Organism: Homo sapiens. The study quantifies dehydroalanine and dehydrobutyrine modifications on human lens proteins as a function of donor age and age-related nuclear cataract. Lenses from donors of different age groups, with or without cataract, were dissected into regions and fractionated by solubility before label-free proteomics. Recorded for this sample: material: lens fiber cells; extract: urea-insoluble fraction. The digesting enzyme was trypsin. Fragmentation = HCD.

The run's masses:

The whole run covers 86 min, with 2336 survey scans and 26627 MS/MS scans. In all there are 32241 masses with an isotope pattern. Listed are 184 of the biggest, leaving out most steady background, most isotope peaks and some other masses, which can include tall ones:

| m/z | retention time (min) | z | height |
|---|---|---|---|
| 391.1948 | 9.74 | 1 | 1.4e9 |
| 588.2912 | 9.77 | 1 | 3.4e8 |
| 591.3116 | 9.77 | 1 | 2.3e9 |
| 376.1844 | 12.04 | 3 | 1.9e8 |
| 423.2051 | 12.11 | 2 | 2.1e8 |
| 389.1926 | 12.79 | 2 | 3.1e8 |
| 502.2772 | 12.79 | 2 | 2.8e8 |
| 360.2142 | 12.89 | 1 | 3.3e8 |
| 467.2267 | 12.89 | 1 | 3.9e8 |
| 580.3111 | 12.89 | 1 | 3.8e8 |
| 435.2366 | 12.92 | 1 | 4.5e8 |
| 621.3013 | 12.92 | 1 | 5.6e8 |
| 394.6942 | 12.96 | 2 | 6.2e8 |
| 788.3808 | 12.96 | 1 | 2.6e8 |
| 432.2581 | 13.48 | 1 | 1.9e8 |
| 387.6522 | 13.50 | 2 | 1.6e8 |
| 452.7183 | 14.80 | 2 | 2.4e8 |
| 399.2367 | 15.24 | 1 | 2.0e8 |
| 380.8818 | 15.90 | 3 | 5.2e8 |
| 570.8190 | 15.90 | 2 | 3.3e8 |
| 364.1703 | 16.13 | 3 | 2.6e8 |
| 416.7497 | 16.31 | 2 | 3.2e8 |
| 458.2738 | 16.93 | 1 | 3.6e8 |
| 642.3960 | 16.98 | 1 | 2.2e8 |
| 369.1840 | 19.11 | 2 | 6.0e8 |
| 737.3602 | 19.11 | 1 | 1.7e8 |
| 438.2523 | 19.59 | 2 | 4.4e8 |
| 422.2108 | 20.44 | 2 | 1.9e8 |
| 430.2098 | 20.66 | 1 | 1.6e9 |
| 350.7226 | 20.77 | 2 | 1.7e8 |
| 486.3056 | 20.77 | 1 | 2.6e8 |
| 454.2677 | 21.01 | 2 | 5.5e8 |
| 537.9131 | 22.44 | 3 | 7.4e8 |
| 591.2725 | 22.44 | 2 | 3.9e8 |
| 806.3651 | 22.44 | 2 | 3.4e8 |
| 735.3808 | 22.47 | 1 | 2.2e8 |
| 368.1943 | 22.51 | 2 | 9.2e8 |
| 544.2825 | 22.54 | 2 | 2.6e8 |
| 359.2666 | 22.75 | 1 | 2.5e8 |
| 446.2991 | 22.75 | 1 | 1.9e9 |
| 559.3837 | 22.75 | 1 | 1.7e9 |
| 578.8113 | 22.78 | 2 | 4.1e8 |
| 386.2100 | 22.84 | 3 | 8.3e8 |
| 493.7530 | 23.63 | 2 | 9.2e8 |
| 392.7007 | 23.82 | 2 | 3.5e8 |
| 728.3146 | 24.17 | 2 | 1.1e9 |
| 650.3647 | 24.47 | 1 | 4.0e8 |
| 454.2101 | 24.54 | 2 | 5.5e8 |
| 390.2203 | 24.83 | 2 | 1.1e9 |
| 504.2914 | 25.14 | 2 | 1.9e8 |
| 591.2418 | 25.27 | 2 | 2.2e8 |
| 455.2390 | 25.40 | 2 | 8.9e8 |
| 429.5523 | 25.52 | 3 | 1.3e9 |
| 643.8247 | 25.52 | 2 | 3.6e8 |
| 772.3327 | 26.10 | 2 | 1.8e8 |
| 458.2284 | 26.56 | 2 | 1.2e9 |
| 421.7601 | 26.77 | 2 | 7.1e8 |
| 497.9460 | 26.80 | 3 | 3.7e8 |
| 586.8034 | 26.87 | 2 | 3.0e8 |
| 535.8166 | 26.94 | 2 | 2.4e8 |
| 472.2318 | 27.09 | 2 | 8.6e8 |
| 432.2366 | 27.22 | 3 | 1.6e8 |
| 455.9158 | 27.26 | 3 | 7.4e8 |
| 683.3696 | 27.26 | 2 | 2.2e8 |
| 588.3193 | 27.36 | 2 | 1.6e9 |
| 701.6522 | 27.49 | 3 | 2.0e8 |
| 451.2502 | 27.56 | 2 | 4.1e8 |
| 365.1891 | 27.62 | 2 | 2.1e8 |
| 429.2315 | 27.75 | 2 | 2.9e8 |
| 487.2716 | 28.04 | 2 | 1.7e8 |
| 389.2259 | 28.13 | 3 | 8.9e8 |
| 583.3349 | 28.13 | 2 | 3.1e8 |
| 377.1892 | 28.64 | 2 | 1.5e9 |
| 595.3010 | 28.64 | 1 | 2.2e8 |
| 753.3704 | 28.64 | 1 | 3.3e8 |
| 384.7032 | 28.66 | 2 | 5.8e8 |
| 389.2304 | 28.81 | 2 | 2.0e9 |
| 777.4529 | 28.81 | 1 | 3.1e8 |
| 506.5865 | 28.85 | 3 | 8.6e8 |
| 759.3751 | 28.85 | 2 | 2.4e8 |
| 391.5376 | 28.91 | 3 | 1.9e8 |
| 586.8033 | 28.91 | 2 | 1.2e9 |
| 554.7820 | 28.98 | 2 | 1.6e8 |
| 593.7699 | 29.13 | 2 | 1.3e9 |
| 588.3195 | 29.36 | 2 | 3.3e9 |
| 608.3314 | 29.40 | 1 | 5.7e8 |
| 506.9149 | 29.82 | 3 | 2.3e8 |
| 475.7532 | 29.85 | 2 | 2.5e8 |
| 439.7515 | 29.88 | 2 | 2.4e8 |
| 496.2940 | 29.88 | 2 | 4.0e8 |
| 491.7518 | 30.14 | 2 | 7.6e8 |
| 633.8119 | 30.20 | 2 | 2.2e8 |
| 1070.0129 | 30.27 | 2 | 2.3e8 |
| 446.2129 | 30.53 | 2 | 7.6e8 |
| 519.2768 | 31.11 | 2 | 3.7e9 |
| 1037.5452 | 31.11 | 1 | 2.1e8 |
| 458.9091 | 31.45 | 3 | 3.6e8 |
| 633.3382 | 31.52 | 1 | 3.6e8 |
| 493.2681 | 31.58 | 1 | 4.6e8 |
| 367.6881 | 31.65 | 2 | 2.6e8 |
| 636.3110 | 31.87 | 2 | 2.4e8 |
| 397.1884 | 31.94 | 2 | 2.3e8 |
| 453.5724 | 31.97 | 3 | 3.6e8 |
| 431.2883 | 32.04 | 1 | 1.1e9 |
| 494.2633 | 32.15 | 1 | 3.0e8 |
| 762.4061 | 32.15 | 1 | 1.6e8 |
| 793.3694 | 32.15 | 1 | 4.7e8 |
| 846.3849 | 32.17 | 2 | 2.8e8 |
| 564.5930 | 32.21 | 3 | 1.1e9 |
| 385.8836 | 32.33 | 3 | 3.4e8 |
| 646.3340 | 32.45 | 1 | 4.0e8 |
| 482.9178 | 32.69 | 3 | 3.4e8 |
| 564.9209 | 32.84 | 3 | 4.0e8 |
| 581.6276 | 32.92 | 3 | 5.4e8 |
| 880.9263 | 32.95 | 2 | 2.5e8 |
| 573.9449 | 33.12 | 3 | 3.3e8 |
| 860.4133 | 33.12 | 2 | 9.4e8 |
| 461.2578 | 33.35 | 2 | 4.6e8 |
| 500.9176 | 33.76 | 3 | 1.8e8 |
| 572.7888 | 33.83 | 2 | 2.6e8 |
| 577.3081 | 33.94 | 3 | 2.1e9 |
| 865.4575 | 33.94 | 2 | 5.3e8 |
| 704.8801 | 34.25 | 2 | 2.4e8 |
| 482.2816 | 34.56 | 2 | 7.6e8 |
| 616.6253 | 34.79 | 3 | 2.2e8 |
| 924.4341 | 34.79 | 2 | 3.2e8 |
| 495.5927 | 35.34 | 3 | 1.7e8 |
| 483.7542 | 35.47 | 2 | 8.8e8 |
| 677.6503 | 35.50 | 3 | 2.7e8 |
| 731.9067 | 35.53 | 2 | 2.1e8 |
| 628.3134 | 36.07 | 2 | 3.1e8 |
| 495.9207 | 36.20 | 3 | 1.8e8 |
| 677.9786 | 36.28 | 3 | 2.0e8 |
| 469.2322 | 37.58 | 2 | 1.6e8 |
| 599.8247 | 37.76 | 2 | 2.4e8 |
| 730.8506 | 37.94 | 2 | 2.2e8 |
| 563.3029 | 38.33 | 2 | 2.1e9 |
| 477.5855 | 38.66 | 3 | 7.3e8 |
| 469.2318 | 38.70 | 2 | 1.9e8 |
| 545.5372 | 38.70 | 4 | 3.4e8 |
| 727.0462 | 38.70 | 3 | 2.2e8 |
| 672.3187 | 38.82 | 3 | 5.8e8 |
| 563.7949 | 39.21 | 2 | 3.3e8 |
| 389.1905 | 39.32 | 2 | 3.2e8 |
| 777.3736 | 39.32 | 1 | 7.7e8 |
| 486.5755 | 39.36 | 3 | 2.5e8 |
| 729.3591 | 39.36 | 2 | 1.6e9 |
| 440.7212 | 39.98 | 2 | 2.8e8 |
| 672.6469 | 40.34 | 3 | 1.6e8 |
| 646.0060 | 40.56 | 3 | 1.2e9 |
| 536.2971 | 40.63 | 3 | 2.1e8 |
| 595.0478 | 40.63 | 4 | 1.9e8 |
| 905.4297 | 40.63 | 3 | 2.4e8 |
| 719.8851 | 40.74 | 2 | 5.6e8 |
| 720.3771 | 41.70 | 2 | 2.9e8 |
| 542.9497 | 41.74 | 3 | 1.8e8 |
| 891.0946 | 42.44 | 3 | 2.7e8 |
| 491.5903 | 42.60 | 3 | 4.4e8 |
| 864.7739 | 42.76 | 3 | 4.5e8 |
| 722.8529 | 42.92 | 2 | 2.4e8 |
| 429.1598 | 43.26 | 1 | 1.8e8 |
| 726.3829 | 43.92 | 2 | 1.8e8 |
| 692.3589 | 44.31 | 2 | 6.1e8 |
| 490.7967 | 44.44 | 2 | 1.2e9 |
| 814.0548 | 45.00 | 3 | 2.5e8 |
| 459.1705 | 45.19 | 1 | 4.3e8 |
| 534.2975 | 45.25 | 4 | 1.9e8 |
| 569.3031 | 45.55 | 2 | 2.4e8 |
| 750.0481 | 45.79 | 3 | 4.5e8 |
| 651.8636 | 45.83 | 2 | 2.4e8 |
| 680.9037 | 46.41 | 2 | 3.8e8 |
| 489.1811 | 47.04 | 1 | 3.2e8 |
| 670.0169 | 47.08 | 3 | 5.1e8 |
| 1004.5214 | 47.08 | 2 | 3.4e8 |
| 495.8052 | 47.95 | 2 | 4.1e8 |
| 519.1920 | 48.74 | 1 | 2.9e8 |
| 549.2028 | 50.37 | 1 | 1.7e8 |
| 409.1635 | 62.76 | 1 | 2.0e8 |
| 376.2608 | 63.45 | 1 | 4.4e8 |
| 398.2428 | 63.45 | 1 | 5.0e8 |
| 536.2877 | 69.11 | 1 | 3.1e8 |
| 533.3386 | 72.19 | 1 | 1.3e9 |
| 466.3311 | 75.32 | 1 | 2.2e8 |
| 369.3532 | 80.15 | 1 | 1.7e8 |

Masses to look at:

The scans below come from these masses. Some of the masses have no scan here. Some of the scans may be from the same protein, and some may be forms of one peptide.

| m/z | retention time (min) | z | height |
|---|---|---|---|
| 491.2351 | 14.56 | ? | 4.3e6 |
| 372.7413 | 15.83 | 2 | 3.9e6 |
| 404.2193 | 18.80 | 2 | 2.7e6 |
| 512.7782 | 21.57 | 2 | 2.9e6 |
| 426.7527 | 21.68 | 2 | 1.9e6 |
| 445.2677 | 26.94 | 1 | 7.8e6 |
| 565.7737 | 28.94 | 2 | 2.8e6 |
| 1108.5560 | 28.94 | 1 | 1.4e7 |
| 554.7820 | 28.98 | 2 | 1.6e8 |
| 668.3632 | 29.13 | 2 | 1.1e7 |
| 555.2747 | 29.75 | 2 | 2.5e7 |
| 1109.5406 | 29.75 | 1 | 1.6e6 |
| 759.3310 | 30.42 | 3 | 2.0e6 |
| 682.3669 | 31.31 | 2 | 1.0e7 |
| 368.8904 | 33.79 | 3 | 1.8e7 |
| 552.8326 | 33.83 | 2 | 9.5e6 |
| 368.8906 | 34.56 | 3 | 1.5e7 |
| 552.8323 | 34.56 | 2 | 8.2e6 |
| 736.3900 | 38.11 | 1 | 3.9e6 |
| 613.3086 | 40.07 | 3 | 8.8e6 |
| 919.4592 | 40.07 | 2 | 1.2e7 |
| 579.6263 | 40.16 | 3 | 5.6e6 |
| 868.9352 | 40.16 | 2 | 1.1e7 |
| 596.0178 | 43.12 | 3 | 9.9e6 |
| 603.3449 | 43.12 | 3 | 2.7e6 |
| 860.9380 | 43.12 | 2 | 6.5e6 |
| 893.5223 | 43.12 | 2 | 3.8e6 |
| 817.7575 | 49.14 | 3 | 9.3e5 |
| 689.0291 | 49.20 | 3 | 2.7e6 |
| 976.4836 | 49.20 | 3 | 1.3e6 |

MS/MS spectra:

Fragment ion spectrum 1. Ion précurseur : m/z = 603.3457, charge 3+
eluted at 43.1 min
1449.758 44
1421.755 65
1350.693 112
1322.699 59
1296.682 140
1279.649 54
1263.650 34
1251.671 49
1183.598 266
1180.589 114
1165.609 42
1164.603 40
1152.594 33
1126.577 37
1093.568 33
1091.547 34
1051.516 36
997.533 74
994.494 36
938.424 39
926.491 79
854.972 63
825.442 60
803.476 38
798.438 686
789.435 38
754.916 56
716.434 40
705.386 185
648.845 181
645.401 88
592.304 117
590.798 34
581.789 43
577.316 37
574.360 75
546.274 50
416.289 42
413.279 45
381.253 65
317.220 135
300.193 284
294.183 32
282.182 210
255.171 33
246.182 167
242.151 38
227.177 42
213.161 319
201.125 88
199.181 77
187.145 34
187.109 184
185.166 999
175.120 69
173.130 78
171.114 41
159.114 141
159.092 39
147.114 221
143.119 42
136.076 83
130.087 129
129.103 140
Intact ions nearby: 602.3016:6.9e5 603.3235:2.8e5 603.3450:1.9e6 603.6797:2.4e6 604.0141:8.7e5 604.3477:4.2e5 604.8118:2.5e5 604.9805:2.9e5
Peak identities: none
Likeliest peptide: no reliable match

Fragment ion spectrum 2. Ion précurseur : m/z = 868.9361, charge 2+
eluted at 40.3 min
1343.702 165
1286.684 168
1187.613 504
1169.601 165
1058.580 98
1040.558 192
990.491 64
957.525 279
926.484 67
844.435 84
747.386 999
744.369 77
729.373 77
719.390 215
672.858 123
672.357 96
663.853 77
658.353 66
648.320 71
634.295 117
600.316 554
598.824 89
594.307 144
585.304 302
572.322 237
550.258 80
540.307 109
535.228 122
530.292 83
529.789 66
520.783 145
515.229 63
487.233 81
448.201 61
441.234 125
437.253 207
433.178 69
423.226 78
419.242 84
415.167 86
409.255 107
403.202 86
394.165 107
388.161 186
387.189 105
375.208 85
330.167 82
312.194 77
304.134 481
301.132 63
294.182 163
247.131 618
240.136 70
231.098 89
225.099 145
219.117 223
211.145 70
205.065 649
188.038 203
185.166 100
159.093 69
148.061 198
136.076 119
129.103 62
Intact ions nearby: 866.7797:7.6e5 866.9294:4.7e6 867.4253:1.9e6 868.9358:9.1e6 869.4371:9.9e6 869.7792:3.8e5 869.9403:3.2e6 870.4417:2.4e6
Peak identities:
148.061	y1 +E
247.131	y2 +V
394.165	y3 +M[+15.9949]
550.258	y5 +VG
990.491	y9
437.253	b4
600.316	b5 +Y
747.386	b6 +F
844.435	b7 +P
957.525	b8 +L
1058.580	b9 +T
529.789	b9(2+)
1187.613	b10 +E
594.307	b10(2+)
1286.684	b11 +V
1343.702	b12 +G
672.357	b12(2+)
330.167	y3-CH4SO
387.189	y4-CH4SO
433.178	y4-H2O
926.484	y9-CH4SO
419.242	b4-H2O
729.373	b6-H2O
1040.558	b9-H2O
520.783	b9-H2O(2+)
1169.601	b10-H2O
585.304	b10-H2O(2+)
185.166	a2
409.255	a4
572.322	a5
719.390	a6
205.065	int. GM[+15.9949]
211.145	int. PL
225.099	int. SH
231.098	int. TE
294.182	int. PLT-H2O
301.132	int. HY
304.134	int. VGM[+15.9949]
312.194	int. PLT
388.161	int. SHY
403.202	int. VGM[+15.9949]V
441.234	int. PLTE
448.201	int. HYF
487.233	int. VSHY
535.228	int. SHYF
540.307	int. PLTEV
136.076	Y immonium
530.292	b9(2+) iso1
672.858	b12(2+) iso1
Likeliest peptide: IVSHYFPLTEVGM[+15.9949]VE
Conf.: 0.99
From: Gap junction alpha-8 protein (GJA8, P48165)

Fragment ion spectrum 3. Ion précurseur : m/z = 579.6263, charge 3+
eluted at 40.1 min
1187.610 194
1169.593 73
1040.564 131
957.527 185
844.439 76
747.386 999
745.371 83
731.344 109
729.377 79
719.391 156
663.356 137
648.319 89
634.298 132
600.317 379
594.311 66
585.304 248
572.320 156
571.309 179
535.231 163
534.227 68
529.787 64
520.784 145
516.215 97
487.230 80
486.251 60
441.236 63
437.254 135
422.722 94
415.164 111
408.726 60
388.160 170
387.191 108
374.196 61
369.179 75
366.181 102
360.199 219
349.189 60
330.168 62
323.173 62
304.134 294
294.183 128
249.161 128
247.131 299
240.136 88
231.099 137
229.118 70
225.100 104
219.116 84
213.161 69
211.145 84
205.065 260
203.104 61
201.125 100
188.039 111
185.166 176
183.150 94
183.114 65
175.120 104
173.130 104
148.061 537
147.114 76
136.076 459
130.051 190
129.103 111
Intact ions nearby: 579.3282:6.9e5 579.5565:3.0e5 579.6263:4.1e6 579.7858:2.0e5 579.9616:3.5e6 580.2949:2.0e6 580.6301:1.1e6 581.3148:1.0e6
The same neutral mass as scan 2, in a different charge state and at about the same time. The peaks in common include scan 2's b6, b7, b8, b9(2+), b10, b10(2+), y1 and y2.
Peak identities:
148.061	y1 +E
247.131	y2 +V
213.161	b2 +IV
437.254	b4 +SH
600.317	b5 +Y
747.386	b6 +F
374.196	b6(2+)
844.439	b7 +P
422.722	b7(2+)
957.527	b8 +L
529.787	b9(2+) +T
1187.610	b10 +E
594.311	b10(2+)
130.051	y1-H2O
229.118	y2-H2O
330.168	y3-CH4SO
387.191	y4-CH4SO
729.377	b6-H2O
1040.564	b9-H2O
520.784	b9-H2O(2+)
585.304	b10-H2O(2+)
663.356	b12-H2O(2+)
185.166	a2
572.320	a5
719.391	a6
183.150	int. PL-CO
203.104	int. TE-CO
205.065	int. GM[+15.9949]
211.145	int. PL
225.100	int. SH
231.099	int. TE
304.134	int. VGM[+15.9949]
388.160	int. SHY
441.236	int. PLTE
487.230	int. VSHY
535.231	int. SHYF
136.076	Y immonium
Likeliest peptide: IVSHYFPLTEVGM[+15.9949]VE
Conf.: 0.99
From: Gap junction alpha-8 protein (GJA8, P48165)

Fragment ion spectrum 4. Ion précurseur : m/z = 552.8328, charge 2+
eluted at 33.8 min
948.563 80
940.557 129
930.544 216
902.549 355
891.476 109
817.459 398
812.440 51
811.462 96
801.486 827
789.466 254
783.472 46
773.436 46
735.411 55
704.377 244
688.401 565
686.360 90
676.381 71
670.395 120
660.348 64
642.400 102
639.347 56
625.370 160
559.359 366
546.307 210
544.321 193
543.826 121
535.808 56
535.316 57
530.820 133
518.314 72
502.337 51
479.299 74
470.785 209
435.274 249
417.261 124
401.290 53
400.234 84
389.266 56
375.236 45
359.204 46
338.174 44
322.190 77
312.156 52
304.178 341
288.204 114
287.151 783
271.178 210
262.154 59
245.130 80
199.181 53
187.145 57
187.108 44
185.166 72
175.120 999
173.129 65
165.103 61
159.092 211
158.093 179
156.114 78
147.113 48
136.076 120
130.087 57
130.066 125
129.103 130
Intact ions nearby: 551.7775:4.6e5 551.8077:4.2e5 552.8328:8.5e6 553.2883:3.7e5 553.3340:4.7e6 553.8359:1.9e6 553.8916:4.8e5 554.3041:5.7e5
Peak identities:
175.120	y1 +R
288.204	y2 +L
401.290	y3 +L
502.337	y4 +T
559.359	y5 +G
688.401	y6 +E
801.486	y7 +L
479.299	y8(2+) +R
304.178	b2 +FR
417.261	b3 +L
546.307	b4 +E
704.377	b6 +GT
817.459	b7 +L
930.544	b8 +L
158.093	y1-NH3
271.178	y2-NH3
670.395	y6-H2O
783.472	y7-H2O
940.557	y8-NH3
470.785	y8-NH3(2+)
287.151	b2-NH3
400.234	b3-NH3
686.360	b6-H2O
389.266	a3
518.314	a4
676.381	a6
789.466	a7
902.549	a8
543.826	prec-H2O(2+)
544.321	prec-NH3(2+)
Likeliest peptide: FRLEGTLLR
Conf.: 0.99
From: Gap junction alpha-8 protein (GJA8, P48165)

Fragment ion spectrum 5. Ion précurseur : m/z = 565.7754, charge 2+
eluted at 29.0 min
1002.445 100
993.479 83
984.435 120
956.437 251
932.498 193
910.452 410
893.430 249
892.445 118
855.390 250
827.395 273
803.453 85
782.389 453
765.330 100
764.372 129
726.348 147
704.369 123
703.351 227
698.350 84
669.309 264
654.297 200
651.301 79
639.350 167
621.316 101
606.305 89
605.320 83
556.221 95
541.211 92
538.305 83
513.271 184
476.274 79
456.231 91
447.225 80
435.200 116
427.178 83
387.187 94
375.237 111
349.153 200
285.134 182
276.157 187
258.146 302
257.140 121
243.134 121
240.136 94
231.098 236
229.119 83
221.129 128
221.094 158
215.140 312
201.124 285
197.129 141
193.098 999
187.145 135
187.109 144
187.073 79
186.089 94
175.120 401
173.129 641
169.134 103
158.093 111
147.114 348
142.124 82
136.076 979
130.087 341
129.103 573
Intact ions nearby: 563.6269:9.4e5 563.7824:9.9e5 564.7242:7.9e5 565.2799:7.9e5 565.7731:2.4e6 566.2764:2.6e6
Peak identities:
147.114	y1 +K
276.157	y2 +E
427.178	y3 +E[+21.9819]
556.221	y4 +E
669.309	y5 +L
782.389	y6 +L
910.452	y7 +Q
221.094	b2 +GY
349.153	b3 +Q
704.369	b6 +LLE
855.390	b7 +E[+21.9819]
984.435	b8 +E
129.103	y1-H2O
130.087	y1-NH3
258.146	y2-H2O
651.301	y5-H2O
892.445	y7-H2O
893.430	y7-NH3
193.098	a2
827.395	a7
956.437	a8
215.140	int. LE-CO
243.134	int. LE
136.076	Y immonium
Likeliest peptide: GYQLLEEEK, carrying a sodium ion in place of a proton (+21.982 Da) at an undetermined site
Conf.: 0.90
From: Gap junction alpha-8 protein (GJA8, P48165)

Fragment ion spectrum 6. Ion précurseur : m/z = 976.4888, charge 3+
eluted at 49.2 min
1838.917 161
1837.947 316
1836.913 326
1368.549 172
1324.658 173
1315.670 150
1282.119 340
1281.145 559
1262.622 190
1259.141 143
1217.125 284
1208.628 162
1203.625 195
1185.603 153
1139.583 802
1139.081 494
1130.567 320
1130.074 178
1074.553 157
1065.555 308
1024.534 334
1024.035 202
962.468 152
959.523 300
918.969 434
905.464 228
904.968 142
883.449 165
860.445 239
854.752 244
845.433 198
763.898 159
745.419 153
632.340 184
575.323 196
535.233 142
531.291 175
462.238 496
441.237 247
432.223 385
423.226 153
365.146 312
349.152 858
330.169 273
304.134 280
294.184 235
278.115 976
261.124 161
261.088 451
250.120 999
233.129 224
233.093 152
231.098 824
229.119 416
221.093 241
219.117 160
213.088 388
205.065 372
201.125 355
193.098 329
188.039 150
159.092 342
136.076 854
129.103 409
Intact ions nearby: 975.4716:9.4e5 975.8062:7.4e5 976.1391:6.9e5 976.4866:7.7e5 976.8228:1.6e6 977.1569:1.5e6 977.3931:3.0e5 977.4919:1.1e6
Peak identities:
860.445	y22(3+)
221.093	b2 +GY
349.152	b3 +Q
462.238	b4 +L
575.323	b5 +L
1203.625	b10
763.898	b13(2+) +VSH
845.433	b14(2+) +Y
1836.913	b15 +F
918.969	b15(2+)
1024.035	b17(2+) +PL
1074.553	b18(2+) +T
1139.081	b19(2+) +E
1217.125	b21(2+) +VG
231.098	y2-H2O
330.169	y3-H2O
1281.145	y22-H2O(2+)
1065.555	b18-H2O(2+)
1130.074	b19-H2O(2+)
1130.567	b19-NH3(2+)
1208.628	b21-NH3(2+)
1282.119	b22-NH3(2+)
193.098	a2
201.125	int. EV-CO
205.065	int. GM[+15.9949]
229.119	int. EV
304.134	int. VGM[+15.9949]
441.237	int. PLTE
535.233	int. SHYF
136.076	Y immonium
1024.534	b17(2+) iso1
1139.583	b19(2+) iso1
Likeliest peptide: GYQLLEEEKIVSHYFPLTEVGM[+15.9949]VET
Conf.: 0.99
From: Gap junction alpha-8 protein (GJA8, P48165)

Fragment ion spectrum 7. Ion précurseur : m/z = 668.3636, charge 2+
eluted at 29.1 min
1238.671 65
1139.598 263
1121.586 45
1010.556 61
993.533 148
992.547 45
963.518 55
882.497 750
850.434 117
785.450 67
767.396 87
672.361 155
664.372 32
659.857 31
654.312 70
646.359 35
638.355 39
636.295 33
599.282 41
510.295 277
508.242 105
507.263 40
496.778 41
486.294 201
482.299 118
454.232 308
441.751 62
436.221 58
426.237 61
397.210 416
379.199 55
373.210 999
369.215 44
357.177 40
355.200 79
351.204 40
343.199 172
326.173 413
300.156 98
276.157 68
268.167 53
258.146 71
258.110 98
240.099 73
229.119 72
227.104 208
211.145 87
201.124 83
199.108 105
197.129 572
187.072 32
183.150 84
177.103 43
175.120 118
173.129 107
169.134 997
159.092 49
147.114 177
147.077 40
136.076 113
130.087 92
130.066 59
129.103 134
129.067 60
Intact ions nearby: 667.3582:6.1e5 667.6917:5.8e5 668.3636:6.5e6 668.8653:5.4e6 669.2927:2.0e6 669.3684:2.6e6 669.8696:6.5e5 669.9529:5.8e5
Peak identities:
147.114	y1 +K
276.157	y2 +E
373.210	y3 +P
486.294	y4 +I
672.361	y6 +GE
785.450	y7 +L
882.497	y8 +P
441.751	y8(2+)
1010.556	y9 +Q
1139.598	y10 +E
1238.671	y11 +V
197.129	b2 +PV
326.173	b3 +E
454.232	b4 +Q
664.372	b6 +PL
850.434	b8 +GE
963.518	b9 +I
129.103	y1-H2O
130.087	y1-NH3
258.146	y2-H2O
355.200	y3-H2O
992.547	y9-H2O
993.533	y9-NH3
496.778	y9-H2O(2+)
1121.586	y10-H2O
436.221	b4-H2O
646.359	b6-H2O
169.134	a2
426.237	a4
659.857	prec-NH3(2+)
183.150	int. PL-CO
187.072	int. GE
199.108	int. PE-CO
201.124	int. VE-CO
211.145	int. PL
227.104	int. PE
229.119	int. VE
240.099	int. EQ-H2O
258.110	int. EQ
268.167	int. PLG
300.156	int. LGE
357.177	int. VEQ
397.210	int. PLGE
510.295	int. PLGEI
Likeliest peptide: PVEQPLGEIPEK
Conf.: 0.99
From: Gap junction alpha-8 protein (GJA8, P48165)

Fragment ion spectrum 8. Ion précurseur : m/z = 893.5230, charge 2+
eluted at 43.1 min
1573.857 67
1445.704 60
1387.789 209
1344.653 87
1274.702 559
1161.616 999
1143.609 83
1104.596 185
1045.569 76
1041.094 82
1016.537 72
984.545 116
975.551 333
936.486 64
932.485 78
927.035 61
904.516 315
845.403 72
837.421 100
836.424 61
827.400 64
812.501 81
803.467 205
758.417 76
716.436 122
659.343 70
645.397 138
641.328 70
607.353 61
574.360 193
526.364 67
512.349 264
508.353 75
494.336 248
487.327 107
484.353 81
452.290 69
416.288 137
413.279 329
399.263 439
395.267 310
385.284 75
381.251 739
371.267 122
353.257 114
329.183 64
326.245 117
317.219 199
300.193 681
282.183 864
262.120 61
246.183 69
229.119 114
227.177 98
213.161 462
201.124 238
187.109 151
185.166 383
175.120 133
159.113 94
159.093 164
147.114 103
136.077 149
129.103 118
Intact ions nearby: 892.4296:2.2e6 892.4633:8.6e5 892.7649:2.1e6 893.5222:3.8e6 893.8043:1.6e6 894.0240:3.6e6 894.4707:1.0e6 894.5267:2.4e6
Peak identities:
147.114	y1 +K
246.183	y2 +V
317.219	y3 +A
416.288	y4 +V
487.327	y5 +A
574.360	y6 +S
645.397	y7 +A
716.436	y8 +A
803.467	y9 +S
904.516	y10 +T
975.551	y11 +A
1104.596	y12 +E
1161.616	y13 +G
1274.702	y14 +L
1387.789	y15 +I
213.161	b2 +VI
300.193	b3 +S
399.263	b4 +V
512.349	b5 +I
129.103	y1-H2O
1143.609	y13-H2O
282.183	b3-H2O
381.251	b4-H2O
494.336	b5-H2O
185.166	a2
371.267	a4
484.353	a5
159.113	int. SV-CO
187.109	int. SV
201.124	int. IS
227.177	int. IL
326.245	int. VIL
329.183	int. ASAV
413.279	int. ISVI
Likeliest peptide: VISVILGEATSAASAVAVK
Conf.: 0.99
From: Single-pass membrane and coiled-coil domain-containing protein 3 (SMCO3, A2RU48)

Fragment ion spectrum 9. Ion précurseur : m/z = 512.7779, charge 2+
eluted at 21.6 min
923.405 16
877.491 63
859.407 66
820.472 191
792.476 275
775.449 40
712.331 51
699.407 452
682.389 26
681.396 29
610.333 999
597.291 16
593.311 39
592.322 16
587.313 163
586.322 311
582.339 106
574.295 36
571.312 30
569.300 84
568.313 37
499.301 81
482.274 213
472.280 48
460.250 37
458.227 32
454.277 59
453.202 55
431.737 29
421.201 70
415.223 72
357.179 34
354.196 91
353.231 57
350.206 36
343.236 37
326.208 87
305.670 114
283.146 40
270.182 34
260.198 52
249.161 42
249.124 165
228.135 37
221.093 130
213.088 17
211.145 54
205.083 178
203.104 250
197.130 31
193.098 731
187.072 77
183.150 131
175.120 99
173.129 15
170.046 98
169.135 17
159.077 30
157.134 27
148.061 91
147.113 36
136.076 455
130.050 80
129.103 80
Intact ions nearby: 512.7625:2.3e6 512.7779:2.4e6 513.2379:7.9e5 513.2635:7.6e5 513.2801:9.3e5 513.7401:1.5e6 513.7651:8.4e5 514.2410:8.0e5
Peak identities:
148.061	y1 +E
205.083	y2 +G
415.223	y4 +PL
353.231	b3 +RPV
482.274	b4 +E
610.333	b5 +Q
305.670	b5(2+)
354.196	b6(2+) +P
820.472	b7 +L
877.491	b8 +G
130.050	y1-H2O
187.072	y2-H2O
592.322	b5-H2O
593.311	b5-NH3
454.277	a4
582.339	a5
792.476	a7
357.179	int. VEQ
Likeliest peptide: RPVEQPLGE
Conf.: 0.99
From: Gap junction alpha-8 protein (GJA8, P48165)

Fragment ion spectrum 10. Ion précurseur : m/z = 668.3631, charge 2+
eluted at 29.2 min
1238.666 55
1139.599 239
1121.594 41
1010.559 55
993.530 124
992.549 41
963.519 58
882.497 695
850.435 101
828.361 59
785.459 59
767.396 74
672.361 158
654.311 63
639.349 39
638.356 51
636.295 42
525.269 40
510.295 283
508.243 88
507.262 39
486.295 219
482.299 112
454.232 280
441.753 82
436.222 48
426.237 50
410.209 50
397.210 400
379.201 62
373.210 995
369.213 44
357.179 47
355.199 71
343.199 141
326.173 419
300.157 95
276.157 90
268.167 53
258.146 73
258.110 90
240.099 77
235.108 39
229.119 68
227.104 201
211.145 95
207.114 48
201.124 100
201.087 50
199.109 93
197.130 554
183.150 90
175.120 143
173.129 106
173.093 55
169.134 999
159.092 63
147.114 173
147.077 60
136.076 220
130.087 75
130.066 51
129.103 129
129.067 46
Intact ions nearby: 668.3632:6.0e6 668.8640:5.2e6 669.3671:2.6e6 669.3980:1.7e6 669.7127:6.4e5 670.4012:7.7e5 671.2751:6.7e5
Same precursor as scan 7 and at about the same time. The peaks in common include scan 7's y3, y4, y6, y8, y8(2+), y9, y10 and y11.
Peak identities:
147.114	y1 +K
276.157	y2 +E
373.210	y3 +P
486.295	y4 +I
672.361	y6 +GE
882.497	y8 +PL
441.753	y8(2+)
1010.559	y9 +Q
1139.599	y10 +E
1238.666	y11 +V
197.130	b2 +PV
326.173	b3 +E
454.232	b4 +Q
850.435	b8
963.519	b9 +I
129.103	y1-H2O
130.087	y1-NH3
258.146	y2-H2O
355.199	y3-H2O
992.549	y9-H2O
993.530	y9-NH3
1121.594	y10-H2O
436.222	b4-H2O
169.134	a2
426.237	a4
183.150	int. PL-CO
199.109	int. PE-CO
201.124	int. VE-CO
211.145	int. PL
227.104	int. PE
229.119	int. VE
240.099	int. EQ-H2O
258.110	int. EQ
268.167	int. PLG
300.157	int. LGE
357.179	int. VEQ
397.210	int. PLGE
510.295	int. PLGEI
Likeliest peptide: PVEQPLGEIPEK
Conf.: 0.99
From: Gap junction alpha-8 protein (GJA8, P48165)

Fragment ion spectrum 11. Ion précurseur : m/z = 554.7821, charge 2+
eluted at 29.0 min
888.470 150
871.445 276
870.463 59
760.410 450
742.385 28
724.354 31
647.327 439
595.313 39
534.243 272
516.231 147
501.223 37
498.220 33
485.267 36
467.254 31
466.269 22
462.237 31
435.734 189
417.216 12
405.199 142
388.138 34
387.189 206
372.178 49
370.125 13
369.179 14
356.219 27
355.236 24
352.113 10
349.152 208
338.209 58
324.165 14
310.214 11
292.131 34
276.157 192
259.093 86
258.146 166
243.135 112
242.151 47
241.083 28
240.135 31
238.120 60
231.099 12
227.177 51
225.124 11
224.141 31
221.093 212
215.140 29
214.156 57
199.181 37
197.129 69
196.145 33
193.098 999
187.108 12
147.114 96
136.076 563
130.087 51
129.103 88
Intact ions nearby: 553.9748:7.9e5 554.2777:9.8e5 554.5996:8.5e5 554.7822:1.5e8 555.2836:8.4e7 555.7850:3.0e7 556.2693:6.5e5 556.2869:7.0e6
Against scan 5, this peptide measures about 21.99 Da lighter. Recurring here: scan 5's b2, b3, y1 and y2. Moved by the same mass: scan 5's y3 to 405.199, y4 to 534.243, y5 to 647.327, y6 to 760.410, y7 to 888.470.
Peak identities:
147.114	y1 +K
276.157	y2 +E
405.199	y3 +E
534.243	y4 +E
647.327	y5 +L
324.165	y5(2+)
760.410	y6 +L
888.470	y7 +Q
221.093	b2 +GY
349.152	b3 +Q
462.237	b4 +L
129.103	y1-H2O
130.087	y1-NH3
258.146	y2-H2O
387.189	y3-H2O
516.231	y4-H2O
870.463	y7-H2O
871.445	y7-NH3
435.734	y7-H2O(2+)
193.098	a2
199.181	int. LL-CO
214.156	int. QL-CO
215.140	int. LE-CO
225.124	int. LE-H2O
227.177	int. LL
231.099	int. EE-CO
241.083	int. EE-H2O
242.151	int. QL
243.135	int. LE
259.093	int. EE
292.131	int. YQ
338.209	int. LLE-H2O
355.236	int. QLL
356.219	int. LLE
370.125	int. EEE-H2O
372.178	int. LEE
388.138	int. EEE
501.223	int. LEEE
136.076	Y immonium
Likeliest peptide: GYQLLEEEK
Conf.: 0.99
From: Gap junction alpha-8 protein (GJA8, P48165)

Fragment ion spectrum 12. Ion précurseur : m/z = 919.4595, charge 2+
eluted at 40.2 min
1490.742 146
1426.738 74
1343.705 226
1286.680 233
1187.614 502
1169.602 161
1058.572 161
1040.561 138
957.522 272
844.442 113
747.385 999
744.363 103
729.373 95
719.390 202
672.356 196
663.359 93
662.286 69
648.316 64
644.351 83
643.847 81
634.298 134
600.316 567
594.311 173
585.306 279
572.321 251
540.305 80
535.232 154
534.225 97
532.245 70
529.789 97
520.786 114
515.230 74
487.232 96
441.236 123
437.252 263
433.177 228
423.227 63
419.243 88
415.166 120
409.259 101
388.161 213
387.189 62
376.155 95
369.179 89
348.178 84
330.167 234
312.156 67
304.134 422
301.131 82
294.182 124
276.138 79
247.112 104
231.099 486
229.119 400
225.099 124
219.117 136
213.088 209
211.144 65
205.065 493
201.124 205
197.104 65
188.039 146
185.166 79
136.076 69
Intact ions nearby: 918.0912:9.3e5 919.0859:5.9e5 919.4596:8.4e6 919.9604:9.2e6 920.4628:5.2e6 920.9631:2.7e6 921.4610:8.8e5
Compared with scan 2, the neutral mass is about 101.05 Da heavier. The peaks in common include that scan's b8, b9, b9(2+), b10, b10(2+), b11, b12 and b12(2+). Shifted by that mass: that scan's y2 to 348.178 (y3 here).
Peak identities:
348.178	y3 +VET
437.252	b4
600.316	b5 +Y
747.385	b6 +F
844.442	b7 +P
957.522	b8 +L
1058.572	b9 +T
529.789	b9(2+)
1187.614	b10 +E
594.311	b10(2+)
1286.680	b11 +V
643.847	b11(2+)
1343.705	b12 +G
672.356	b12(2+)
1490.742	b13 +M[+15.9949]
231.099	y2-H2O
330.167	y3-H2O
534.225	y5-H2O
419.243	b4-H2O
729.373	b6-H2O
1040.561	b9-H2O
520.786	b9-H2O(2+)
1169.602	b10-H2O
585.306	b10-H2O(2+)
1426.738	b13-CH4SO
185.166	a2
409.259	a4
572.321	a5
719.390	a6
197.104	int. SH-CO
201.124	int. EV-CO
205.065	int. GM[+15.9949]
211.144	int. PL
219.117	int. M[+15.9949]V-CO
225.099	int. SH
229.119	int. EV
247.112	int. M[+15.9949]V
301.131	int. HY
304.134	int. VGM[+15.9949]
376.155	int. M[+15.9949]VE
387.189	int. TEVG
388.161	int. SHY
433.177	int. EVGM[+15.9949]
441.236	int. PLTE
487.232	int. VSHY
535.232	int. SHYF
540.305	int. PLTEV
136.076	Y immonium
644.351	b11(2+) iso1
Likeliest peptide: IVSHYFPLTEVGM[+15.9949]VET
Conf.: 0.99
From: Gap junction alpha-8 protein (GJA8, P48165)

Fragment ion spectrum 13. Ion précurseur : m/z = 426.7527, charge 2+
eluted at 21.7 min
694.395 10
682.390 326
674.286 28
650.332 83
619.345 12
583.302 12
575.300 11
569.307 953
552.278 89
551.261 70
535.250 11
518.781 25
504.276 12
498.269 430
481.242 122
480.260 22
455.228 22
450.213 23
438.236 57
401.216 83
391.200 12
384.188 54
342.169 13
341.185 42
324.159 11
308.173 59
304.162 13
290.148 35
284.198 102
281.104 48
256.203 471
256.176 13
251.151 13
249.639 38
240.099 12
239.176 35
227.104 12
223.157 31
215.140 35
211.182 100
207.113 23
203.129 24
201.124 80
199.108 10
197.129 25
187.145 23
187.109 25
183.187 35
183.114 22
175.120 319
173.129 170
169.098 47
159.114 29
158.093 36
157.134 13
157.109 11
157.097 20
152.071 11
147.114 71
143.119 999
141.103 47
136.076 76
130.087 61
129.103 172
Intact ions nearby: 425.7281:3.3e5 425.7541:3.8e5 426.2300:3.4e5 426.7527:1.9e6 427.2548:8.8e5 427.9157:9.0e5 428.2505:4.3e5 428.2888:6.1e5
Peak identities:
175.120	y1 +R
304.162	y2 +E
401.216	y3 +P
498.269	y4 +P
249.639	y4(2+)
569.307	y5 +A
682.390	y6 +I
284.198	b2 +[+57.0215]-II
157.109	y1-H2O
158.093	y1-NH3
384.188	y3-NH3
480.260	y4-H2O
481.242	y4-NH3
552.278	y5-NH3
143.119	a1
256.203	a2
141.103	int. AP-CO
169.098	int. AP
199.108	int. PE-CO
227.104	int. PE
324.159	int. PPE
Likeliest peptide: [+57.0215]-IIAPPER
Conf.: 0.90
From: Actin, cytoplasmic 2 (ACTG1, P63261) (or a close relative)

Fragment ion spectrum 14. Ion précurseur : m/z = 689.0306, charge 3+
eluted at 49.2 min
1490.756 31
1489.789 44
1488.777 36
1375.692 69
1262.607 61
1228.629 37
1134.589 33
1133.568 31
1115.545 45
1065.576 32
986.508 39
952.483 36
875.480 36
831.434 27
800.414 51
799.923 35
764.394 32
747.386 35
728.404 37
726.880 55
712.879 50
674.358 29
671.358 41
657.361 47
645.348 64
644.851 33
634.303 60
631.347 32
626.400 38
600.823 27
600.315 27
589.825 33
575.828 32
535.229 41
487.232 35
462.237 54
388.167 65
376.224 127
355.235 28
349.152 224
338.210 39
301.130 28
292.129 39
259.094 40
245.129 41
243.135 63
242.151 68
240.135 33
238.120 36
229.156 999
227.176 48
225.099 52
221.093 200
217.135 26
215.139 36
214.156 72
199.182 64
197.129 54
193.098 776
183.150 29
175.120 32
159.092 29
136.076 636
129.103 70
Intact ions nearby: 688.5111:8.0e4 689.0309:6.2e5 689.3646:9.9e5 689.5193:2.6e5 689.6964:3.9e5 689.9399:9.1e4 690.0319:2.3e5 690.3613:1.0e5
Against scan 11, this peptide measures about 956.52 Da heavier. The peaks in common include that scan's b2, b3 and b4. Moved by the same mass: scan 11's y4 to 1490.756 (y12 here).
Peak identities:
229.156	y2 +PL
376.224	y3 +F
1490.756	y12
221.093	b2 +GY
349.152	b3 +Q
462.237	b4 +L
193.098	a2
199.182	int. LL-CO
214.156	int. QL-CO
215.139	int. LE-CO
217.135	int. FP-CO
225.099	int. SH
227.176	int. LL
242.151	int. QL
243.135	int. LE
245.129	int. FP
259.094	int. EE
292.129	int. YQ
301.130	int. HY
355.235	int. QLL
487.232	int. VSHY
535.229	int. SHYF
136.076	Y immonium
Likeliest peptide: GYQLLEEEKIVSHYFPL
Conf.: 0.70
Also possible: anything else (prob. 0.30)
From: Gap junction alpha-8 protein (GJA8, P48165), if the peptide is right

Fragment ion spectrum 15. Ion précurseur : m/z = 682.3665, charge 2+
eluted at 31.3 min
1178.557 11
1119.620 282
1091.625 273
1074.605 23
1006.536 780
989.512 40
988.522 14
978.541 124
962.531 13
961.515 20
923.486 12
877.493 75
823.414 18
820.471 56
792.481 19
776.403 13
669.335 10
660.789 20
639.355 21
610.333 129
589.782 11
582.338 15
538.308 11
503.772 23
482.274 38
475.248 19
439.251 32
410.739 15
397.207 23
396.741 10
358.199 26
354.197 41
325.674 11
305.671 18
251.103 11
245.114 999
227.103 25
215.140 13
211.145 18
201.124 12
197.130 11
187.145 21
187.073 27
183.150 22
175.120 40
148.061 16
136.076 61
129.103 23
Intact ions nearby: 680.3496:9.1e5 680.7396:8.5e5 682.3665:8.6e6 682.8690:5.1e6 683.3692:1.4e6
Relative to scan 9, this peptide measures about 339.18 Da heavier. Recurring here: scan 9's b4, b5, b6(2+), b7, b8 and y1.
Peak identities:
148.061	y1 +E
245.114	y2 +P
358.199	y3 +I
482.274	b4
610.333	b5 +Q
354.197	b6(2+) +P
820.471	b7 +L
410.739	b7(2+)
877.493	b8 +G
439.251	b8(2+)
1006.536	b9 +E
503.772	b9(2+)
1119.620	b10 +I
227.103	y2-H2O
988.522	b9-H2O
989.512	b9-NH3
582.338	a5
792.481	a7
978.541	a9
1091.625	a10
183.150	int. PL-CO
187.073	int. GE
197.130	int. PV
211.145	int. PL
397.207	int. PLGE
Likeliest peptide: RPVEQPLGEIPE
Conf.: 0.99
From: Gap junction alpha-8 protein (GJA8, P48165)

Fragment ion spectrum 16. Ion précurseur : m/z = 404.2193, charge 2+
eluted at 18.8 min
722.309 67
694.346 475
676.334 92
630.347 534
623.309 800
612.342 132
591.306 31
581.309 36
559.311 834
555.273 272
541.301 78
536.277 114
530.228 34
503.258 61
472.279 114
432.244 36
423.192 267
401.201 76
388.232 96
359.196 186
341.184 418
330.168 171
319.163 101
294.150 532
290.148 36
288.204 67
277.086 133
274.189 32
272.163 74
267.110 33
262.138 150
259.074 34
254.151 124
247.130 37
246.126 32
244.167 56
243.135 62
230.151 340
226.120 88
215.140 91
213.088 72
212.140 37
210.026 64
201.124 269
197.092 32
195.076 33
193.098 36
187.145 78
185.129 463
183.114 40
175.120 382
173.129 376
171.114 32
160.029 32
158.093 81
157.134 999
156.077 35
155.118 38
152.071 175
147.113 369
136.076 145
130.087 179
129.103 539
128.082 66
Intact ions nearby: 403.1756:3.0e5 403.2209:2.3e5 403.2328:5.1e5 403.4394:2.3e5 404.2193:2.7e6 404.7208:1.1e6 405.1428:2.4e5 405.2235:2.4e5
Peak identities:
147.113	y1 +K
294.150	y2 +M[+15.9949]
423.192	y3 +E
536.277	y4 +I
623.309	y5 +S
694.346	y6 +A
185.129	b2 +LA
272.163	b3 +S
129.103	y1-H2O
130.087	y1-NH3
230.151	y2-CH4SO
359.196	y3-CH4SO
472.279	y4-CH4SO
559.311	y5-CH4SO
630.347	y6-CH4SO
676.334	y6-H2O
254.151	b3-H2O
157.134	a2
244.167	a3
330.168	int. SIE
Likeliest peptide: LASIEM[+15.9949]K
Conf.: 0.99
From: Single-pass membrane and coiled-coil domain-containing protein 3 (SMCO3, A2RU48)

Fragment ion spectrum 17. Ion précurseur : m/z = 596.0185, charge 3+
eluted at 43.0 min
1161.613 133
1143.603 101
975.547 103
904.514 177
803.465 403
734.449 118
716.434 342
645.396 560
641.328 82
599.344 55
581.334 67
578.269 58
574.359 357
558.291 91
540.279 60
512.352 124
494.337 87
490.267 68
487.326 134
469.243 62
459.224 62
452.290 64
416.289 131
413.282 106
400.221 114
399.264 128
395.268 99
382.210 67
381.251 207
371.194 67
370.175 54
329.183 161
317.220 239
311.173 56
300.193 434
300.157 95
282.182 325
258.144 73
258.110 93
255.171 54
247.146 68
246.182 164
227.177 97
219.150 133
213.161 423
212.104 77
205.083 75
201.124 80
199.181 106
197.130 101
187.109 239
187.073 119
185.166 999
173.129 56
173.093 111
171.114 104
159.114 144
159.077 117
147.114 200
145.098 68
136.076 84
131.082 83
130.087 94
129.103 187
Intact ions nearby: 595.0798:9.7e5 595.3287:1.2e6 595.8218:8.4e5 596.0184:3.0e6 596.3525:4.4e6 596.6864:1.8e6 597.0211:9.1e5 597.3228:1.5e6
The same neutral mass as scan 8, in a different charge state and at about the same time. Shared peaks include scan 8's y5, y6, y7, y8, y9, y10, y11 and y13.
Peak identities:
147.114	y1 +K
246.182	y2 +V
317.220	y3 +A
159.114	y3(2+)
416.289	y4 +V
487.326	y5 +A
574.359	y6 +S
645.396	y7 +A
716.434	y8 +A
803.465	y9 +S
904.514	y10 +T
975.547	y11 +A
1161.613	y13 +GE
213.161	b2 +VI
300.193	b3 +S
399.264	b4 +V
512.352	b5 +I
129.103	y1-H2O
130.087	y1-NH3
1143.603	y13-H2O
282.182	b3-H2O
381.251	b4-H2O
494.337	b5-H2O
185.166	a2
131.082	int. SA-CO
145.098	int. AT-CO
159.077	int. SA
171.114	int. LG
173.093	int. AT
173.129	int. IS-CO
187.073	int. GE
187.109	int. SV
199.181	int. IL-CO
201.124	int. IS
227.177	int. IL
258.110	int. GEA
258.144	int. SAV
300.157	int. LGE
329.183	int. ASAV
371.194	int. LGEA
Likeliest peptide: VISVILGEATSAASAVAVK
Conf.: 0.99
From: Single-pass membrane and coiled-coil domain-containing protein 3 (SMCO3, A2RU48)

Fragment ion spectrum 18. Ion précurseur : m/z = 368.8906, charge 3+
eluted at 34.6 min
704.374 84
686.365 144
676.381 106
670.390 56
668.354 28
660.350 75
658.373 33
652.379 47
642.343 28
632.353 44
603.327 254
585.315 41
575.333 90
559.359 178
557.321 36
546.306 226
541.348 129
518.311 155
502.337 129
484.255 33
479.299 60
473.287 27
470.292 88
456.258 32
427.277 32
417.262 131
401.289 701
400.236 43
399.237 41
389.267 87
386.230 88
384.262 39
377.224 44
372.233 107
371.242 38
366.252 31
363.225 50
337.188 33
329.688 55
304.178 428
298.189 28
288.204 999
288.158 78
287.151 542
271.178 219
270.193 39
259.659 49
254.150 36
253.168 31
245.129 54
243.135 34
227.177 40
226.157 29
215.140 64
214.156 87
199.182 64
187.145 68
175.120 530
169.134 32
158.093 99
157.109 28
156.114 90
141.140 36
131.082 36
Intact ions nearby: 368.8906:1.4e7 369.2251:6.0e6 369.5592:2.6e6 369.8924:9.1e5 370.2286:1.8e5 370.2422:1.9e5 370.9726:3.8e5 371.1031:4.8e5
The same neutral mass as scan 4, at another charge. Recurring here: that scan's b4, b6, y1, y2, y3, y4, y5 and y8(2+).
Peak identities:
175.120	y1 +R
288.204	y2 +L
401.289	y3 +L
502.337	y4 +T
559.359	y5 +G
479.299	y8(2+) +RLE
304.178	b2 +FR
417.262	b3 +L
546.306	b4 +E
603.327	b5 +G
704.374	b6 +T
157.109	y1-H2O
158.093	y1-NH3
270.193	y2-H2O
271.178	y2-NH3
384.262	y3-NH3
541.348	y5-H2O
670.390	y6-H2O
470.292	y8-H2O(2+)
287.151	b2-NH3
400.236	b3-NH3
585.315	b5-H2O
686.365	b6-H2O
389.267	a3
518.311	a4
575.333	a5
676.381	a6
187.145	int. TL-CO
199.182	int. LL-CO
215.140	int. TL
227.177	int. LL
243.135	int. LE
399.237	int. RLE
456.258	int. RLEG
Likeliest peptide: FRLEGTLLR
Conf.: 0.99
From: Gap junction alpha-8 protein (GJA8, P48165)

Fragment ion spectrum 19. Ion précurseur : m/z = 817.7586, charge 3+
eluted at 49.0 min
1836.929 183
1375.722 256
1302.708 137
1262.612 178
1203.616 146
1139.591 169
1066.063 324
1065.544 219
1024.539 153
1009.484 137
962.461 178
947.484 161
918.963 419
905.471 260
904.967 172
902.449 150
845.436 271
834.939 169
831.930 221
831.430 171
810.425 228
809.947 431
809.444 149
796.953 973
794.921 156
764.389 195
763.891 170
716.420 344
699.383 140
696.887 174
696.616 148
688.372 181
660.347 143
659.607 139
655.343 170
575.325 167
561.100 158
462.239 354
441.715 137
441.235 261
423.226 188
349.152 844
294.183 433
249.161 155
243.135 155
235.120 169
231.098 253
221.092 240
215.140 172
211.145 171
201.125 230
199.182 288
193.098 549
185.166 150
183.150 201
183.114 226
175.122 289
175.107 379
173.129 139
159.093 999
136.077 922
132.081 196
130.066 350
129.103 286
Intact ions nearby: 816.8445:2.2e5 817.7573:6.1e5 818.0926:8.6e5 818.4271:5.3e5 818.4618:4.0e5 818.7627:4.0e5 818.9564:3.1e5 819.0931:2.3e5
Compared with scan 11, the neutral mass is about 1342.70 Da heavier. Recurring here: scan 11's b2, b3 and b4.
Peak identities:
175.107	y2 +VG
809.947	y14(2+)
221.092	b2 +GY
349.152	b3 +Q
462.239	b4 +L
575.325	b5 +L
962.461	b8 +EEE
1203.616	b10 +KI
1302.708	b11 +V
763.891	b13(2+) +SH
845.436	b14(2+) +Y
1836.929	b15 +F
918.963	b15(2+)
1065.544	b18-H2O(2+)
1066.063	b18-NH3(2+)
193.098	a2
441.235	int. PLTE
136.077	Y immonium
764.389	b13(2+) iso1
Likeliest peptide: GYQLLEEEKIVSHYFPLTEVG
Conf.: 0.99
From: Gap junction alpha-8 protein (GJA8, P48165)

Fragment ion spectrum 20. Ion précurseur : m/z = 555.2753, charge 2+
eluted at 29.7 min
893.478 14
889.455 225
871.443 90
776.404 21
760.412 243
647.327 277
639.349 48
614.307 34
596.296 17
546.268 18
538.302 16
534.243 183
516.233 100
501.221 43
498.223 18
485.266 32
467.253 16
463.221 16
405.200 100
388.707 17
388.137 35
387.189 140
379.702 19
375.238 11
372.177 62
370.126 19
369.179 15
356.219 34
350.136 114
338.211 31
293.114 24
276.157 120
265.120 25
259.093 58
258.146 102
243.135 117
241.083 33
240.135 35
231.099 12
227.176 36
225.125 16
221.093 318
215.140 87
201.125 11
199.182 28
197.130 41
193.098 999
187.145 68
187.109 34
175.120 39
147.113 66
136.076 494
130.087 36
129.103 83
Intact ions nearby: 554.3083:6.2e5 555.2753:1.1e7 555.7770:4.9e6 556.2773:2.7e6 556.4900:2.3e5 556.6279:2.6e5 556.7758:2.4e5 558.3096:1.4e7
Compared with scan 11, the neutral mass is about 0.99 Da heavier. The peaks in common include that scan's b2, y1, y2, y3, y4, y5 and y6. Moved by the same mass: scan 11's b3 to 350.136, b4 to 463.221, y7 to 889.455.
Peak identities:
147.113	y1 +K
276.157	y2 +E
405.200	y3 +E
534.243	y4 +E
647.327	y5 +L
760.412	y6 +L
889.455	y7 +Q[+0.9840]
221.093	b2 +GY
350.136	b3 +Q[+0.9840]
463.221	b4 +L
129.103	y1-H2O
130.087	y1-NH3
258.146	y2-H2O
387.189	y3-H2O
516.233	y4-H2O
871.443	y7-H2O
193.098	a2
546.268	prec-H2O(2+)
199.182	int. LL-CO
215.140	int. Q[+0.9840]L-CO
227.176	int. LL
231.099	int. EE-CO
241.083	int. EE-H2O
243.135	int. Q[+0.9840]L
259.093	int. EE
265.120	int. YQ[+0.9840]-CO
293.114	int. YQ[+0.9840]
356.219	int. Q[+0.9840]LL
370.126	int. EEE-H2O
372.177	int. LEE
388.137	int. EEE
485.266	int. Q[+0.9840]LLE
501.221	int. LEEE
136.076	Y immonium
Likeliest peptide: GYQ[+0.9840]LLEEEK
Conf.: 0.99
From: Gap junction alpha-8 protein (GJA8, P48165)

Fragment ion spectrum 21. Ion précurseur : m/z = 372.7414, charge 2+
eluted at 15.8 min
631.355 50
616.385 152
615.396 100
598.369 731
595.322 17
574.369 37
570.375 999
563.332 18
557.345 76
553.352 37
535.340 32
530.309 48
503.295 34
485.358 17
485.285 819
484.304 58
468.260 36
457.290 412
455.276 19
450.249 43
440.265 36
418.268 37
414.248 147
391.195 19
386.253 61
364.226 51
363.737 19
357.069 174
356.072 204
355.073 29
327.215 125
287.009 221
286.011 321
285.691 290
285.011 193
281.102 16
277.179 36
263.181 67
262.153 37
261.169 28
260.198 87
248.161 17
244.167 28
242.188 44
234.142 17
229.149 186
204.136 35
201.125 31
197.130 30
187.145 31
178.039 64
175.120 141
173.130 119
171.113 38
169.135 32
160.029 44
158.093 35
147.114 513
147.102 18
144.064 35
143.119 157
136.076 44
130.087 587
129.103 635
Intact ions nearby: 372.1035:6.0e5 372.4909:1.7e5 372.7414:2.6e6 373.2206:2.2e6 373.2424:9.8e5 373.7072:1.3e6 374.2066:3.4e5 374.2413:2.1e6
Peak identities:
147.114	y1 +K
260.198	y2 +L
418.268	y4 +SA
574.369	y5 +R
171.113	b2 +GI
327.215	b3 +R
414.248	b4 +S
485.285	b5 +A
598.369	b6 +L
129.103	y1-H2O
130.087	y1-NH3
242.188	y2-H2O
201.125	y4-NH3(2+)
557.345	y5-NH3
468.260	b5-NH3
234.142	b5-H2O(2+)
143.119	a2
386.253	a4
457.290	a5
570.375	a6
363.737	prec-H2O(2+)
364.226	prec-NH3(2+)
Likeliest peptide: GIRSALK
Conf.: 0.90
From: Gap junction alpha-8 protein (GJA8, P48165)

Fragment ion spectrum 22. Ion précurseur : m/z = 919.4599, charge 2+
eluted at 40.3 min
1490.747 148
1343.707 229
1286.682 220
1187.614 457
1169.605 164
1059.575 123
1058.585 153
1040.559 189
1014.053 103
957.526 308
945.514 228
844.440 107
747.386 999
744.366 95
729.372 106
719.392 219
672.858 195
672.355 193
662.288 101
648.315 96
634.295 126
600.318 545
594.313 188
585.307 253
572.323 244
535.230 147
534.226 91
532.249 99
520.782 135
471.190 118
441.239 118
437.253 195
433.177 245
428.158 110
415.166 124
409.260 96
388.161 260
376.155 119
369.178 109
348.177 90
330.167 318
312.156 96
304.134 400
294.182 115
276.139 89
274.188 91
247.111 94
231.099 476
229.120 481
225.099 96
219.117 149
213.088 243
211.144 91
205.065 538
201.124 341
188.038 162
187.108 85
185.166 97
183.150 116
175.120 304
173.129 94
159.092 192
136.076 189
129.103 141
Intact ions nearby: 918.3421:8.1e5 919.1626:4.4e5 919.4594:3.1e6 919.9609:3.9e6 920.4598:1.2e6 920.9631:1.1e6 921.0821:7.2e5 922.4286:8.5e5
Same precursor as scan 12 and at about the same time. Recurring here: that scan's b9, b10, b10(2+), b11, b12, b12(2+), b13 and y3.
Peak identities:
348.177	y3 +VET
437.253	b4
600.318	b5 +Y
747.386	b6 +F
844.440	b7 +P
957.526	b8 +L
1058.585	b9 +T
1187.614	b10 +E
594.313	b10(2+)
1286.682	b11 +V
1343.707	b12 +G
672.355	b12(2+)
1490.747	b13 +M[+15.9949]
231.099	y2-H2O
330.167	y3-H2O
534.226	y5-H2O
729.372	b6-H2O
1040.559	b9-H2O
520.782	b9-H2O(2+)
1169.605	b10-H2O
585.307	b10-H2O(2+)
185.166	a2
409.260	a4
572.323	a5
719.392	a6
183.150	int. PL-CO
187.108	int. VS
201.124	int. EV-CO
205.065	int. GM[+15.9949]
211.144	int. PL
219.117	int. M[+15.9949]V-CO
225.099	int. SH
229.120	int. EV
247.111	int. M[+15.9949]V
304.134	int. VGM[+15.9949]
376.155	int. M[+15.9949]VE
388.161	int. SHY
433.177	int. EVGM[+15.9949]
441.239	int. PLTE
535.230	int. SHYF
136.076	Y immonium
672.858	b12(2+) iso1
Likeliest peptide: IVSHYFPLTEVGM[+15.9949]VET
Conf.: 0.99
From: Gap junction alpha-8 protein (GJA8, P48165)

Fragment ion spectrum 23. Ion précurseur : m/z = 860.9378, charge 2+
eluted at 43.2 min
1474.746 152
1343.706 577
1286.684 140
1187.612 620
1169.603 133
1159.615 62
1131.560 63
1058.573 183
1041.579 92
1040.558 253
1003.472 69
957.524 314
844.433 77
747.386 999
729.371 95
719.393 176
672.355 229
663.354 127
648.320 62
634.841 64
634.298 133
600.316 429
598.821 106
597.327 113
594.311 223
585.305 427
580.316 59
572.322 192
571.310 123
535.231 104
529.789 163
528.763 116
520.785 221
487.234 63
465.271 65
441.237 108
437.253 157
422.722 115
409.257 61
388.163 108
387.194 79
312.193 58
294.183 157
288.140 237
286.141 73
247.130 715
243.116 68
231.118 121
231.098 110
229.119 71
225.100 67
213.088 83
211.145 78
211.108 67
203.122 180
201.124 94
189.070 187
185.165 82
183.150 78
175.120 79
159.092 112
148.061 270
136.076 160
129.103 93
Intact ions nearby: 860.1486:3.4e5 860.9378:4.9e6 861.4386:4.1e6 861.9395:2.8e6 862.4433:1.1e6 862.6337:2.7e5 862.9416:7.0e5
Compared with scan 3, the neutral mass is about 16.00 Da lighter. Recurring here: scan 3's b7, b7(2+), b8, b9(2+), b10, b10(2+), y1 and y2.
Peak identities:
148.061	y1 +E
247.130	y2 +V
437.253	b4
600.316	b5 +Y
747.386	b6 +F
844.433	b7 +P
422.722	b7(2+)
957.524	b8 +L
1058.573	b9 +T
529.789	b9(2+)
1187.612	b10 +E
594.311	b10(2+)
1286.684	b11 +V
1343.706	b12 +G
672.355	b12(2+)
1474.746	b13 +M
229.119	y2-H2O
729.371	b6-H2O
1040.558	b9-H2O
520.785	b9-H2O(2+)
1169.603	b10-H2O
585.305	b10-H2O(2+)
634.841	b11-H2O(2+)
663.354	b12-H2O(2+)
185.165	a2
409.257	a4
572.322	a5
719.393	a6
1159.615	a10
183.150	int. PL-CO
189.070	int. GM
203.122	int. MV-CO
211.145	int. PL
213.088	int. TE-H2O
225.100	int. SH
231.098	int. TE
231.118	int. MV
286.141	int. EVG
288.140	int. VGM
294.183	int. PLT-H2O
312.193	int. PLT
388.163	int. SHY
441.237	int. PLTE
487.234	int. VSHY
535.231	int. SHYF
597.327	int. PLTEVG
136.076	Y immonium
Likeliest peptide: IVSHYFPLTEVGMVE
Conf.: 0.99
From: Gap junction alpha-8 protein (GJA8, P48165)

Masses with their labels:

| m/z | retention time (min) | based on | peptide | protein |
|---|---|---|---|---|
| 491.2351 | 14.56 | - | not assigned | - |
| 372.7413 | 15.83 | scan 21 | GIRSALK | GJA8 |
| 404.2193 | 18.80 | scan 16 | LASIEM[+15.9949]K | SMCO3 |
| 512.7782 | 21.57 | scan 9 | RPVEQPLGE | GJA8 |
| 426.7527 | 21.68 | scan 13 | [+57.0215]-IIAPPER | ACTG1 (or a close relative) |
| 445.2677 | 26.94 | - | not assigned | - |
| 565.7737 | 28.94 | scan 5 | GYQLLEEEK with a sodium ion in place of a proton (+21.982 Da) (unlocalised) | GJA8 |
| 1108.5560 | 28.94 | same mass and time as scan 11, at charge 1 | GYQLLEEEK | GJA8 |
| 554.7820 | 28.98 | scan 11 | GYQLLEEEK | GJA8 |
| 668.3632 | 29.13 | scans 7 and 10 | PVEQPLGEIPEK | GJA8 |
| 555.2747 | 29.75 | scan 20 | GYQ[+0.9840]LLEEEK | GJA8 |
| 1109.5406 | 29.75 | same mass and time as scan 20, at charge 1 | GYQ[+0.9840]LLEEEK | GJA8 |
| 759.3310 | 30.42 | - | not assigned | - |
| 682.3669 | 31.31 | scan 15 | RPVEQPLGEIPE | GJA8 |
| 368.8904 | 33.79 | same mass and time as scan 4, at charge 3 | FRLEGTLLR | GJA8 |
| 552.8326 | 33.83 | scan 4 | FRLEGTLLR | GJA8 |
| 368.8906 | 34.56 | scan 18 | FRLEGTLLR | GJA8 |
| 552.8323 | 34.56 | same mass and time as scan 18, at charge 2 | FRLEGTLLR | GJA8 |
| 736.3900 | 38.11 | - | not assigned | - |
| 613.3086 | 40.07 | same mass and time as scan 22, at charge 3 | IVSHYFPLTEVGM[+15.9949]VET | GJA8 |
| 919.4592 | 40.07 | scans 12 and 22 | IVSHYFPLTEVGM[+15.9949]VET | GJA8 |
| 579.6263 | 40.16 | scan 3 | IVSHYFPLTEVGM[+15.9949]VE | GJA8 |
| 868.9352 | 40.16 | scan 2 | IVSHYFPLTEVGM[+15.9949]VE | GJA8 |
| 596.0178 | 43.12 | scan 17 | VISVILGEATSAASAVAVK | SMCO3 |
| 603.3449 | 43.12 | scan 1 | not assigned | - |
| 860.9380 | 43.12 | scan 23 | IVSHYFPLTEVGMVE | GJA8 |
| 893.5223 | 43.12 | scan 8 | VISVILGEATSAASAVAVK | SMCO3 |
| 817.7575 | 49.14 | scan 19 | GYQLLEEEKIVSHYFPLTEVG | GJA8 |
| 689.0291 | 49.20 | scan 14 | GYQLLEEEKIVSHYFPL (uncertain) | GJA8, if the peptide is right |
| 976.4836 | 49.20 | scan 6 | GYQLLEEEKIVSHYFPLTEVGM[+15.9949]VET | GJA8 |

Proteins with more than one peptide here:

- Scans 2, 3, 4, 5, 6, 7, 9, 10, 11, 12, 15, 18, 19, 20, 21, 22 and 23: 10 peptides of Gap junction alpha-8 protein (GJA8, P48165). These scans cover residues 141-149, 231-250 and 265-289 of its 433 residues. Scan 14 may belong here too.
- Scans 8, 16 and 17: 2 peptides of Single-pass membrane and coiled-coil domain-containing protein 3 (SMCO3, A2RU48). These scans cover residues 51-57 and 116-134 of its 225 residues.